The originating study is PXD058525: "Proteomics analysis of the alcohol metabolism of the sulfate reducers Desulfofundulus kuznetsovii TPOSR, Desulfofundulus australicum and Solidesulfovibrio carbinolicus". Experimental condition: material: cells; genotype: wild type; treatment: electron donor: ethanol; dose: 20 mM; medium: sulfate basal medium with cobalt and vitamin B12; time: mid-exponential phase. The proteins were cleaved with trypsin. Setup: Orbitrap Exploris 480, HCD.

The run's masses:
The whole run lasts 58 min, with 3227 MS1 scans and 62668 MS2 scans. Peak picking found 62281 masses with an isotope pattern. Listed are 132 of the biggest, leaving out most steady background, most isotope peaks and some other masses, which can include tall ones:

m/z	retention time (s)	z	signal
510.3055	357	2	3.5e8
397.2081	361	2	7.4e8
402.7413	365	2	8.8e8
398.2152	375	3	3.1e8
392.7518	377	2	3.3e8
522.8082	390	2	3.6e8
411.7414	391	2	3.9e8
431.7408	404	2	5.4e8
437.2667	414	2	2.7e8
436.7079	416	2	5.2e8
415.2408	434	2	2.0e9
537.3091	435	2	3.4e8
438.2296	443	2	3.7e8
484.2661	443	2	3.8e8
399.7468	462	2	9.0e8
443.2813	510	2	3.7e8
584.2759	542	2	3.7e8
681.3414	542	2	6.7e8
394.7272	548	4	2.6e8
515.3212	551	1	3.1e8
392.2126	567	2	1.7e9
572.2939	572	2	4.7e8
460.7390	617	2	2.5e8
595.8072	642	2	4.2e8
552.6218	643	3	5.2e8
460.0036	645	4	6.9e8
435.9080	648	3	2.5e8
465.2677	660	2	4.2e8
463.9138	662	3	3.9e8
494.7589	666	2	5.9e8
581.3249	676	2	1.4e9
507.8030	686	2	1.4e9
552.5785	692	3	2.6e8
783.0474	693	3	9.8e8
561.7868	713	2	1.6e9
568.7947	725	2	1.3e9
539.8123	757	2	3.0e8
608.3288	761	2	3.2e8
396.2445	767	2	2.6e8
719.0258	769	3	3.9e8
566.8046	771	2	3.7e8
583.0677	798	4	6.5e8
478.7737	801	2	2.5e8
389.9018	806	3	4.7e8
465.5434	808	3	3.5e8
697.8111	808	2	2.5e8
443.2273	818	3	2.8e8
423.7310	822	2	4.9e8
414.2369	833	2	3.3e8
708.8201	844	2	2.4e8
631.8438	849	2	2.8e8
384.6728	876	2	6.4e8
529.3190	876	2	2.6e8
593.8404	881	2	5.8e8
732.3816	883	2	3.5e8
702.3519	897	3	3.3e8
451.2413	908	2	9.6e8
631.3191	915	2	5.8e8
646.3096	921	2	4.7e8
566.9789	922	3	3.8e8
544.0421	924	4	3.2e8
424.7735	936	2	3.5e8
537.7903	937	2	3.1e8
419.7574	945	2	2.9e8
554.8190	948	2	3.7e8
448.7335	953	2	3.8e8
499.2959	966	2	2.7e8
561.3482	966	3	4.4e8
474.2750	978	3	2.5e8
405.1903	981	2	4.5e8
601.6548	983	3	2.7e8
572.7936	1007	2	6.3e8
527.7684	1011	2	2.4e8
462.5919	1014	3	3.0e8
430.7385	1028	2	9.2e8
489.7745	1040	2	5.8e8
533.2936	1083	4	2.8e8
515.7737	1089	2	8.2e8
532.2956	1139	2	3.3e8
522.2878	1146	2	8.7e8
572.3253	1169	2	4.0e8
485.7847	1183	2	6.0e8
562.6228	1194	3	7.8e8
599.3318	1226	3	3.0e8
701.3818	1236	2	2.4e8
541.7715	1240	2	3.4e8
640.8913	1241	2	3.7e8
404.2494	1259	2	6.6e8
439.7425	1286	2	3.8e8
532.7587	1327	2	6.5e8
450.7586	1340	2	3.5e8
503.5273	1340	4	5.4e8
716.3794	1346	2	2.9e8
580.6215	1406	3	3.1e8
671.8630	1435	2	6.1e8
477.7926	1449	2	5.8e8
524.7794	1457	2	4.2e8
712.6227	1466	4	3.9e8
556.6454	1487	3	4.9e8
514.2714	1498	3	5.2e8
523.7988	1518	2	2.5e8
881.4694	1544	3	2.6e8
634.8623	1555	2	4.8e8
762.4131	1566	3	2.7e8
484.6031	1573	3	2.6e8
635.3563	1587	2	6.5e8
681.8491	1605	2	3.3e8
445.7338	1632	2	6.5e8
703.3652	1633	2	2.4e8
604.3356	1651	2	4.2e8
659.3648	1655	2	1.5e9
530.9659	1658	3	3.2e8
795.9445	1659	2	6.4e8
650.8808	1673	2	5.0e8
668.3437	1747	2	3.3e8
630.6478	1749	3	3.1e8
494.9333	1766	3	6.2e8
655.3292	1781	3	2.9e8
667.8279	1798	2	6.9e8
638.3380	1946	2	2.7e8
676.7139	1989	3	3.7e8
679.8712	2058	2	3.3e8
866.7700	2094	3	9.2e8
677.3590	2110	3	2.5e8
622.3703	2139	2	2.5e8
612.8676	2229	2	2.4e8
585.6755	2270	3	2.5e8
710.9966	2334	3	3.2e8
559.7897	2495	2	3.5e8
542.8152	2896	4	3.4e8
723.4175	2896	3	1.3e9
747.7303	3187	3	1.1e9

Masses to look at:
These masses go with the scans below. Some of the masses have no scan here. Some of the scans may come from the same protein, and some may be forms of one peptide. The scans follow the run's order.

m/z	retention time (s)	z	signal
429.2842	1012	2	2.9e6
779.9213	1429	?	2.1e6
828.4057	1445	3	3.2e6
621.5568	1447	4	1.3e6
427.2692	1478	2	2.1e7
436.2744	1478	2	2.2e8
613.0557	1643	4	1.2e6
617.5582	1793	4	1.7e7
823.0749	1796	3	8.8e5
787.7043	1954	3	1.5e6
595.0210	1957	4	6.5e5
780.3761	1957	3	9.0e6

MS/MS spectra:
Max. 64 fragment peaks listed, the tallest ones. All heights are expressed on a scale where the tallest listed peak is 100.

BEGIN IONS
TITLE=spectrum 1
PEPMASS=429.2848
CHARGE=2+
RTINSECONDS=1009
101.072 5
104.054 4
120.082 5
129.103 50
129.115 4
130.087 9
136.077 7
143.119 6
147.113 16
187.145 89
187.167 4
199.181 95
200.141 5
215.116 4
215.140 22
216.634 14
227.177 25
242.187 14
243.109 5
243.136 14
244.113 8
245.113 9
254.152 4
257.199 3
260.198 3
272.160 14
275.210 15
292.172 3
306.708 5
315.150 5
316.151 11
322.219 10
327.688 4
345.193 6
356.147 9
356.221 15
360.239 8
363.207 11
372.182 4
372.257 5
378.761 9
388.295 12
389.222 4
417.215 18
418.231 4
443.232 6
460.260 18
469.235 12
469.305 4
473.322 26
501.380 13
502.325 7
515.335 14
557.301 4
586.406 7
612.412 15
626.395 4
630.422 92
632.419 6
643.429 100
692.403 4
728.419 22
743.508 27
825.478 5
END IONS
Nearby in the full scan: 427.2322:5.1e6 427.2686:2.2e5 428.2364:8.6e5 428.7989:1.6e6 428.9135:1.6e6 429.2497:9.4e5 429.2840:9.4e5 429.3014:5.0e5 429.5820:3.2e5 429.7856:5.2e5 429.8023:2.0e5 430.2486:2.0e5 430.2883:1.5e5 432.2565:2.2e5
Hits:
1. TLGILGRK (very strong)
Source protein: Large ribosomal subunit protein uL3 (rplC, A0A4P6HMJ8, Solidesulfovibrio carbinolicus)
Fragment annotation:
147.113	y1 +K
360.239	y3 +GR
473.322	y4 +L
586.406	y5 +I
643.429	y6 +G
322.219	y6²⁺
378.761	y7²⁺ +L
215.140	b2 +TL
272.160	b3 +G
129.103	y1-H2O
130.087	y1-NH3
254.152	b3-H2O
187.145	a2
129.115	imm(R)

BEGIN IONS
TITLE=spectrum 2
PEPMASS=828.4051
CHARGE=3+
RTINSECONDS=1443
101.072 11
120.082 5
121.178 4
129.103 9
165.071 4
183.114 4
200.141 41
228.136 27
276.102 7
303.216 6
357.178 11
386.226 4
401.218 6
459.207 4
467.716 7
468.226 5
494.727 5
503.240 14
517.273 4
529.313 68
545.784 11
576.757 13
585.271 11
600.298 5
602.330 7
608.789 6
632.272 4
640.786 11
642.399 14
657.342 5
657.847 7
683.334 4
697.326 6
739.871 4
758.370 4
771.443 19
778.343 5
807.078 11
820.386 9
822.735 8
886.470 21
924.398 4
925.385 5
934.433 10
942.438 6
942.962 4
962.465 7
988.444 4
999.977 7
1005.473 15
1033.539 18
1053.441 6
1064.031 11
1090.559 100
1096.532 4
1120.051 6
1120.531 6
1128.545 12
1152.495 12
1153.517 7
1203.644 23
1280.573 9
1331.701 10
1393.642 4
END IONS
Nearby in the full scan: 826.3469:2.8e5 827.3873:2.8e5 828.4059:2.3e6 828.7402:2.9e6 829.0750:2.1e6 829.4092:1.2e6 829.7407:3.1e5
Hits:
1. NLEKDGYNAM[Oxidation]QIGFDEIPERK (very strong)
Source protein: Large ribosomal subunit protein uL3 (rplC, A0A4P6HMJ8, Solidesulfovibrio carbinolicus)
Fragment annotation:
303.216	y2 +RK
529.313	y4 +PE
642.399	y5 +I
771.443	y6 +E
386.226	y6²⁺
886.470	y7 +D
1033.539	y8 +F
517.273	y8²⁺
1090.559	y9 +G
545.784	y9²⁺
1203.644	y10 +I
602.330	y10²⁺
1331.701	y11 +Q
739.871	y12²⁺ +M[Oxidation]
999.977	y17²⁺
1064.031	y18²⁺ +K
1128.545	y19²⁺ +E
228.136	b2 +NL
357.178	b3 +E
600.298	b5 +KD
820.386	b7 +GY
934.433	b8 +N
467.716	b8²⁺
1005.473	b9 +A
503.240	b9²⁺
1152.495	b10 +M[Oxidation]
576.757	b10²⁺
1280.573	b11 +Q
640.786	b11²⁺
1393.642	b12 +I
697.326	b12²⁺
129.103	y1-H2O
657.342	y11-H2O²⁺
657.847	y11-NH3²⁺
459.207	b8-NH3²⁺
988.444	b9-NH3
494.727	b9-NH3²⁺
632.272	b11-NH3²⁺
200.141	a2
807.078	p-CH4SO³⁺
822.735	p-NH3³⁺
276.102	internal M[Oxidation]Q
101.072	imm(Q)
120.082	imm(F)

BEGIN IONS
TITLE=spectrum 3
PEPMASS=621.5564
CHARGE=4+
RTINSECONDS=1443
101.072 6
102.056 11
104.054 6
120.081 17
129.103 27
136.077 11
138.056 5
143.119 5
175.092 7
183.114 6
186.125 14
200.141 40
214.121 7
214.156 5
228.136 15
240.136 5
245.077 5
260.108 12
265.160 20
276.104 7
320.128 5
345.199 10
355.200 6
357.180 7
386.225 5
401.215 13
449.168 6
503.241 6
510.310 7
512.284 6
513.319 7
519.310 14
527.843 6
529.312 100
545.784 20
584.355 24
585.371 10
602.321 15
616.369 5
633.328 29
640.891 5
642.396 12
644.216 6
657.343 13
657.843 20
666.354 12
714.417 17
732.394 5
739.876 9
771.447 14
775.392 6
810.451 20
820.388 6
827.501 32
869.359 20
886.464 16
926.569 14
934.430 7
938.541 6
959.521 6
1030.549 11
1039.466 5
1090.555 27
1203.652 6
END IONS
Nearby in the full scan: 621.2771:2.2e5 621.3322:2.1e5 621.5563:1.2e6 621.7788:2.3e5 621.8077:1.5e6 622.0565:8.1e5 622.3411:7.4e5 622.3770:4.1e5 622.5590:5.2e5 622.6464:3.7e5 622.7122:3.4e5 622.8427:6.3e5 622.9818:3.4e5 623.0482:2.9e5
The same neutral mass as scan 2, at another charge and at about the same time. Recurring here: scan 2's y6, y6²⁺, y7, y9, y9²⁺, y10, y10²⁺ and y12²⁺.
Hits:
1. NLEKDGYNAM[Oxidation]QIGFDEIPERK (very strong)
Source protein: Large ribosomal subunit protein uL3 (rplC, A0A4P6HMJ8, Solidesulfovibrio carbinolicus)
Fragment annotation:
529.312	y4
265.160	y4²⁺
642.396	y5 +I
771.447	y6 +E
386.225	y6²⁺
886.464	y7 +D
1090.555	y9 +GF
545.784	y9²⁺
1203.652	y10 +I
602.321	y10²⁺
666.354	y11²⁺ +Q
739.876	y12²⁺ +M[Oxidation]
775.392	y13²⁺ +A
228.136	b2 +NL
357.180	b3 +E
820.388	b7
934.430	b8 +N
503.241	b9²⁺ +A
129.103	y1-H2O
512.284	y4-NH3
657.343	y11-H2O²⁺
657.843	y11-NH3²⁺
200.141	a2
245.077	internal DE
276.104	internal M[Oxidation]Q
320.128	internal GFD
449.168	internal GFDE
101.072	imm(Q)
102.056	imm(E)
104.054	imm(M)
120.081	imm(F)
136.077	imm(Y)
Likely co-fragmented peptide: RASVVAPEKVIESPLLR [z=3] - b5 513.319, b6 584.355, y5 585.371, y6 714.417, b8 810.451, y7 827.501, y8 926.569, b9 938.541

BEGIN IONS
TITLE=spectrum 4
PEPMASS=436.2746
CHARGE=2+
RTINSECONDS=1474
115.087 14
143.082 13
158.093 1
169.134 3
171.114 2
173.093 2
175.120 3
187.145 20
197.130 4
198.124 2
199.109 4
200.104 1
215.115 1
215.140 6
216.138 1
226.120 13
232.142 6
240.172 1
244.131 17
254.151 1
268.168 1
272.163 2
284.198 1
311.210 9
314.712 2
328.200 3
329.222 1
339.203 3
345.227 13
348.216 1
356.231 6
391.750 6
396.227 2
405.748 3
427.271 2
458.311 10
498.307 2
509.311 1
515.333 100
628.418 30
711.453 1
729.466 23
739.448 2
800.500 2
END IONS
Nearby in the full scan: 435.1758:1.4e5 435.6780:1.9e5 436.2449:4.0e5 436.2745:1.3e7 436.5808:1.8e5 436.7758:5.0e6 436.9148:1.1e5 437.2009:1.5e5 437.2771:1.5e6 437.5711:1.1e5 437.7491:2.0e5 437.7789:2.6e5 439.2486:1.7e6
Hits:
1. AATLGILGR (very strong)
Source protein: Large ribosomal subunit protein uL3 (rplC, A0A4P6HMJ8, Solidesulfovibrio carbinolicus)
Fragment annotation:
175.120	y1 +R
232.142	y2 +G
345.227	y3 +L
458.311	y4 +I
515.333	y5 +G
628.418	y6 +L
314.712	y6²⁺
729.466	y7 +T
800.500	y8 +A
143.082	b2 +AA
244.131	b3 +T
158.093	y1-NH3
215.115	y2-NH3
328.200	y3-NH3
498.307	y5-NH3
711.453	y7-H2O
356.231	y7-H2O²⁺
391.750	y8-H2O²⁺
226.120	b3-H2O
339.203	b4-H2O
396.227	b5-H2O
509.311	b6-H2O
115.087	a2
216.138	a3
427.271	p-H2O²⁺
171.114	internal LG
173.093	internal AT
187.145	internal TL-CO
197.130	internal TL-H2O
215.140	internal TL
254.151	internal TLG-H2O
272.163	internal TLG
284.198	internal LGI

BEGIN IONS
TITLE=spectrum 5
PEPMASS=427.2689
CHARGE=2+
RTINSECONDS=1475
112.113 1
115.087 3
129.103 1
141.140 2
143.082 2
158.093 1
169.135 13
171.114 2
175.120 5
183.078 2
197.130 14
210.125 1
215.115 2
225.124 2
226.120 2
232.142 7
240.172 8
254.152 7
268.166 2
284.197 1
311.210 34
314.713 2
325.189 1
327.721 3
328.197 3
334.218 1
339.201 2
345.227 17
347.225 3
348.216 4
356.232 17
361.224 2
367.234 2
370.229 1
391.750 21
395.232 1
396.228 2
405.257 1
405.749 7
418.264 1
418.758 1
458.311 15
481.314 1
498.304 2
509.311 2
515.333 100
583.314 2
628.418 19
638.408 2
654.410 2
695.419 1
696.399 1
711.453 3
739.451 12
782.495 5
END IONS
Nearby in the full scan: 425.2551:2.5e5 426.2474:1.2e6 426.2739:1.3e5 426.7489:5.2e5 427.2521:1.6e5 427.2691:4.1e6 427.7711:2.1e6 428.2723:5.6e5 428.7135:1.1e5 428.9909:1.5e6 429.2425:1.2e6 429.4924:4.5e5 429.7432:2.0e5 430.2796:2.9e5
Relative to scan 4, the neutral mass is about 18.01 Da lighter. Shared peaks include scan 4's b2, y1, y2, y3, y4, y5, y6 and y6²⁺. Moved by the same mass: scan 4's b3 to 226.120, y7 to 711.453, y8 to 782.495.
Hits:
1. AAT[Dehydrated]LGILGR (strong)
Source protein: Large ribosomal subunit protein uL3 (rplC, A0A4P6HMJ8, Solidesulfovibrio carbinolicus)
Fragment annotation:
175.120	y1 +R
232.142	y2 +G
345.227	y3 +L
458.311	y4 +I
515.333	y5 +G
628.418	y6 +L
314.713	y6²⁺
711.453	y7 +T[Dehydrated]
356.232	y7²⁺
782.495	y8 +A
391.750	y8²⁺
143.082	b2 +AA
226.120	b3 +T[Dehydrated]
339.201	b4 +L
396.228	b5 +G
509.311	b6 +I
158.093	y1-NH3
215.115	y2-NH3
328.197	y3-NH3
498.304	y5-NH3
347.225	y7-H2O²⁺
115.087	a2
311.210	a4
481.314	a6
418.264	p-H2O²⁺
418.758	p-NH3²⁺
169.135	internal T[Dehydrated]L-CO
171.114	internal LG
197.130	internal T[Dehydrated]L
254.152	internal T[Dehydrated]LG
268.166	internal AT[Dehydrated]L
284.197	internal LGI
325.189	internal AT[Dehydrated]LG
367.234	internal T[Dehydrated]LGI

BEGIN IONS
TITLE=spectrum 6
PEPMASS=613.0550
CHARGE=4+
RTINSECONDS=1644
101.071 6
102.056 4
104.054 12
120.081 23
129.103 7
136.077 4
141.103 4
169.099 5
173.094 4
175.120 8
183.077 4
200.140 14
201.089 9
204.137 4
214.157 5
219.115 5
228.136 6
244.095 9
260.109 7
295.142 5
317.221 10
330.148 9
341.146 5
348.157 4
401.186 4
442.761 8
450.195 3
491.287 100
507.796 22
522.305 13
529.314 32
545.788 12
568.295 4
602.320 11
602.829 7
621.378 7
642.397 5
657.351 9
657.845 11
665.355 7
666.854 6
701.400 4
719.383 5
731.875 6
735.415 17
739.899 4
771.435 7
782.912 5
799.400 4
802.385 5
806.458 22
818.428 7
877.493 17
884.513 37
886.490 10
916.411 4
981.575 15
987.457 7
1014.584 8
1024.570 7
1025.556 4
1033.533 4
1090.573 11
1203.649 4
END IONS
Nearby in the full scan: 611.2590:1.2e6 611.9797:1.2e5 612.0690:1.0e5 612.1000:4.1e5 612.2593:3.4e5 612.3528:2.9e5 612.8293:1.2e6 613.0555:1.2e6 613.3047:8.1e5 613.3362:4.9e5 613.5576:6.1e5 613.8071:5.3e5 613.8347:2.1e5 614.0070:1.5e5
Relative to scan 2, this peptide measures about 34.00 Da lighter. The peaks in common include scan 2's y4, y5, y6, y8, y9, y9²⁺, y10 and y10²⁺.
Hits:
1. NLEKD[Dehydrated]GYNAMQIGFDEIPERK (moderate)
2. NLE[Dehydrated]KDGYNAMQIGFDEIPERK (very weak)
The fragments leave the site open.
Source protein: Large ribosomal subunit protein uL3 (rplC, A0A4P6HMJ8, Solidesulfovibrio carbinolicus)
Fragment annotation, taking the likeliest candidate:
529.314	y4
642.397	y5 +I
771.435	y6 +E
1033.533	y8 +FD
1090.573	y9 +G
545.788	y9²⁺
1203.649	y10 +I
602.320	y10²⁺
731.875	y12²⁺ +MQ
228.136	b2 +NL
802.385	b7
916.411	b8 +N
987.457	b9 +A
129.103	y1-H2O
657.351	y11-H2O²⁺
657.845	y11-NH3²⁺
450.195	b8-NH3²⁺
200.140	a2
101.071	imm(Q)
102.056	imm(E)
104.054	imm(M)
120.081	imm(F)
136.077	imm(Y)

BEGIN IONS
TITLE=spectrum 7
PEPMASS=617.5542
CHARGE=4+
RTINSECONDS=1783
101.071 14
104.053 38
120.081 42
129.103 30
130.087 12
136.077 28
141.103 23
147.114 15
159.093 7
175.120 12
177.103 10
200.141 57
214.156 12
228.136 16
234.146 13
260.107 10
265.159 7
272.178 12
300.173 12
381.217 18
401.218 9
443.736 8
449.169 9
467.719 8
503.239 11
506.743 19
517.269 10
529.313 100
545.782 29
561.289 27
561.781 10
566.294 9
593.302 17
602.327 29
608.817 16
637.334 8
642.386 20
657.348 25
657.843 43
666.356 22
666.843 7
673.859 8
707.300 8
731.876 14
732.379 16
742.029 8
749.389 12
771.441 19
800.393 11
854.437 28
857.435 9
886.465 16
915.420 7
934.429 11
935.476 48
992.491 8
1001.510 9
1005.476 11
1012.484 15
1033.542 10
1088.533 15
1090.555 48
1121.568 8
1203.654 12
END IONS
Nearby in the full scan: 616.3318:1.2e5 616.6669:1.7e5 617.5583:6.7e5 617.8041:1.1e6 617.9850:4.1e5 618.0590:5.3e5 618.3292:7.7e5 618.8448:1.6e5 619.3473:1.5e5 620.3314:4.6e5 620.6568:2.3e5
Against scan 2, the neutral mass is about 16.01 Da lighter. Recurring here: scan 2's y6, y7, y8, y8²⁺, y9, y9²⁺, y10 and y10²⁺. Shifted by that mass, divided by the ion's charge: that scan's y12²⁺ to 731.876.
Hits:
1. NLEKDGYNAMQIGFDEIPERK (strong)
Source protein: Large ribosomal subunit protein uL3 (rplC, A0A4P6HMJ8, Solidesulfovibrio carbinolicus)
Fragment annotation:
147.114	y1 +K
529.313	y4 +PER
265.159	y4²⁺
642.386	y5 +I
771.441	y6 +E
886.465	y7 +D
443.736	y7²⁺
1033.542	y8 +F
517.269	y8²⁺
1090.555	y9 +G
545.782	y9²⁺
1203.654	y10 +I
602.327	y10²⁺
666.356	y11²⁺ +Q
731.876	y12²⁺ +M
228.136	b2 +NL
934.429	b8
467.719	b8²⁺
1005.476	b9 +A
503.239	b9²⁺
129.103	y1-H2O
130.087	y1-NH3
657.348	y11-H2O²⁺
657.843	y11-NH3²⁺
200.141	a2
260.107	internal MQ
449.169	internal GFDE
101.071	imm(Q)
104.053	imm(M)
120.081	imm(F)
136.077	imm(Y)
732.379	y12²⁺+i

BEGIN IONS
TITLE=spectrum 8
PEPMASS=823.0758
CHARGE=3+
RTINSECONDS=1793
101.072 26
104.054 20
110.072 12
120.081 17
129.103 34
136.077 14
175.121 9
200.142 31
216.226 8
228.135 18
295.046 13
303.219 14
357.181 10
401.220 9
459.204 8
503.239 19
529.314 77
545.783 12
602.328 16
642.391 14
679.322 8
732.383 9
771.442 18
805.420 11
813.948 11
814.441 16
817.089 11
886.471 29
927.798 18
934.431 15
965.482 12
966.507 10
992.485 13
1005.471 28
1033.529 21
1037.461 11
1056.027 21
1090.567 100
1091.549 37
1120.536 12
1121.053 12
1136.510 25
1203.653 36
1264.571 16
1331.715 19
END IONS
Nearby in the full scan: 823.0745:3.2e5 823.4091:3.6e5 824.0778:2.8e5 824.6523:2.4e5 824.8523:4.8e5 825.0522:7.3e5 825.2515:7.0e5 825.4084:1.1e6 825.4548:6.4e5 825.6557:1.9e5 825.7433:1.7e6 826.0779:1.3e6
Same neutral mass as scan 7, in a different charge state and at about the same time. Shared peaks include that scan's y5, y6, y7, y8, y9, y9²⁺, y10 and y10²⁺.
Hits:
1. NLEKDGYNAMQIGFDEIPERK (very strong)
Source protein: Large ribosomal subunit protein uL3 (rplC, A0A4P6HMJ8, Solidesulfovibrio carbinolicus)
Fragment annotation:
303.219	y2 +RK
529.314	y4 +PE
642.391	y5 +I
771.442	y6 +E
886.471	y7 +D
1033.529	y8 +F
1090.567	y9 +G
545.783	y9²⁺
1203.653	y10 +I
602.328	y10²⁺
1331.715	y11 +Q
1056.027	y18²⁺
1120.536	y19²⁺ +E
228.135	b2 +NL
357.181	b3 +E
934.431	b8
1005.471	b9 +A
503.239	b9²⁺
1136.510	b10 +M
1264.571	b11 +Q
129.103	y1-H2O
459.204	b8-NH3²⁺
200.142	a2
101.072	imm(Q)
104.054	imm(M)
120.081	imm(F)
136.077	imm(Y)

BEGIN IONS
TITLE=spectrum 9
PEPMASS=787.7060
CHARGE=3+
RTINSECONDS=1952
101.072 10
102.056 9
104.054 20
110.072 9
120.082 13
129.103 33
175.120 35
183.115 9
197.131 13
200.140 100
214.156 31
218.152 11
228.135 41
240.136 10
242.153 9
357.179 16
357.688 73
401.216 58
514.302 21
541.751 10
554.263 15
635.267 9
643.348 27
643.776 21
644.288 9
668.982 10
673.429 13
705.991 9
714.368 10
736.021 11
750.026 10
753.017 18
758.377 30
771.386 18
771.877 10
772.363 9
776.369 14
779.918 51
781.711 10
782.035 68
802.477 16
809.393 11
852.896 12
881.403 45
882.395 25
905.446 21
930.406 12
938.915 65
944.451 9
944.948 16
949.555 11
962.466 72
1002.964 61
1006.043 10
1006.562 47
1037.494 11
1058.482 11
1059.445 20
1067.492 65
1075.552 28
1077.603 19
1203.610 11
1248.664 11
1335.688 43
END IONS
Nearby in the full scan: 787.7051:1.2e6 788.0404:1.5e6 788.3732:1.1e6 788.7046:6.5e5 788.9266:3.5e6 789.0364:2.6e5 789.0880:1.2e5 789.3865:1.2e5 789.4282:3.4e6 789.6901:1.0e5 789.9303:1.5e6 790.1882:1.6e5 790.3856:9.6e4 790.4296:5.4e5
Hits: unknown

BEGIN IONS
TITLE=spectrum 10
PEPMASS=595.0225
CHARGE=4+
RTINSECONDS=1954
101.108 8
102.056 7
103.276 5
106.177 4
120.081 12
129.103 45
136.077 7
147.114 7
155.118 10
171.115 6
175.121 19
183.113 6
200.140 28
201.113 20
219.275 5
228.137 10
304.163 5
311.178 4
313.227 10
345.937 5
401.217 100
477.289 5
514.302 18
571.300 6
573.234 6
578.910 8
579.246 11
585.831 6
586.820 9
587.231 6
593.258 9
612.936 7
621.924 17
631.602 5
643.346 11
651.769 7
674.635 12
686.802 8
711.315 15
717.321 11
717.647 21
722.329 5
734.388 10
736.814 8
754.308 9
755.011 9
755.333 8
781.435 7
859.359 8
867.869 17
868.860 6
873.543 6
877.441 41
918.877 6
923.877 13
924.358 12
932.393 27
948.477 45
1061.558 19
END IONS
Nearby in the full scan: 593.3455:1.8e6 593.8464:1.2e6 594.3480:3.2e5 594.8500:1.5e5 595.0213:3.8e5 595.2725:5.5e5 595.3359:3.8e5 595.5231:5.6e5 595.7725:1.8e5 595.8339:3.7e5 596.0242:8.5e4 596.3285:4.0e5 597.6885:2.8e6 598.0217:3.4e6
Hits: unidentified

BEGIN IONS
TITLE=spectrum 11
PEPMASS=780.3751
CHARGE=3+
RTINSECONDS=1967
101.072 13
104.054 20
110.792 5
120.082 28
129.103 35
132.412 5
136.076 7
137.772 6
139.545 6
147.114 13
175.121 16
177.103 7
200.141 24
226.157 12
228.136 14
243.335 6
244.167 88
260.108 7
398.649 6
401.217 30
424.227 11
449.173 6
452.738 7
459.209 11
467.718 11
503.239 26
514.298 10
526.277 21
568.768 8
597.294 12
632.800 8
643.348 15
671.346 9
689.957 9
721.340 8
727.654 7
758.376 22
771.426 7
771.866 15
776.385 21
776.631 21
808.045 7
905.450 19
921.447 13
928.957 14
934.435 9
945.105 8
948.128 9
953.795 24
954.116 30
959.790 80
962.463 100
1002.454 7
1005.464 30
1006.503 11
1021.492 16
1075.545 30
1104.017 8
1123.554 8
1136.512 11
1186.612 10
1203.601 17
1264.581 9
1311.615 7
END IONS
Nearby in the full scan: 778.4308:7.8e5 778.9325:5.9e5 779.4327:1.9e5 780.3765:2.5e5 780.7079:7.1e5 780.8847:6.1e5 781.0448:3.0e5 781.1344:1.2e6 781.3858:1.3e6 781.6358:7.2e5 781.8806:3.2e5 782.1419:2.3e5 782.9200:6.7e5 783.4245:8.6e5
Against scan 7, this peptide measures about 128.08 Da lighter. The peaks in common include that scan's b2, b8, b8²⁺, b9 and b9²⁺. Moved by the same mass: that scan's y5 to 514.298 (y4 here), y6 to 643.348 (y5 here), y7 to 758.376 (y6 here), y8 to 905.450 (y7 here), y9 to 962.463 (y8 here).
Hits:
1. NLEKDGYNAMQIGFDEIPER (very strong)
Source protein: Large ribosomal subunit protein uL3 (rplC, A0A4P6HMJ8, Solidesulfovibrio carbinolicus)
Fragment annotation:
175.121	y1 +R
401.217	y3 +PE
514.298	y4 +I
643.348	y5 +E
758.376	y6 +D
905.450	y7 +F
962.463	y8 +G
1075.545	y9 +I
1203.601	y10 +Q
228.136	b2 +NL
934.435	b8
467.718	b8²⁺
1005.464	b9 +A
503.239	b9²⁺
1136.512	b10 +M
568.768	b10²⁺
1264.581	b11 +Q
632.800	b11²⁺
1104.017	y19-H2O²⁺
459.209	b8-NH3²⁺
200.141	a2
260.108	internal MQ
449.173	internal GFDE
101.072	imm(Q)
104.054	imm(M)
120.082	imm(F)
136.076	imm(Y)

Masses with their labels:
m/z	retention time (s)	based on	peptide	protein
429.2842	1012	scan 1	TLGILGRK	rplC
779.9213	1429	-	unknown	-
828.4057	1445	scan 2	NLEKDGYNAM[Oxidation]QIGFDEIPERK	rplC
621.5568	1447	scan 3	NLEKDGYNAM[Oxidation]QIGFDEIPERK	rplC
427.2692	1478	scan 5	AAT[Dehydrated]LGILGR	rplC
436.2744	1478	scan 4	AATLGILGR	rplC
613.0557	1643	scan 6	NLEKD[Dehydrated]GYNAMQIGFDEIPERK (site uncertain)	rplC
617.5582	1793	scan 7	NLEKDGYNAMQIGFDEIPERK	rplC
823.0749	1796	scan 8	NLEKDGYNAMQIGFDEIPERK	rplC
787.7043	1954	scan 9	unknown	-
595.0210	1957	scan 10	unknown	-
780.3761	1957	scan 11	NLEKDGYNAMQIGFDEIPER	rplC

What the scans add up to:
- Scans 1, 2, 3, 4, 5, 6, 7, 8 and 11: 4 peptides of Large ribosomal subunit protein uL3 (rplC, A0A4P6HMJ8, Solidesulfovibrio carbinolicus). These scans cover residues 2-11 and 42-62 of its 210 residues.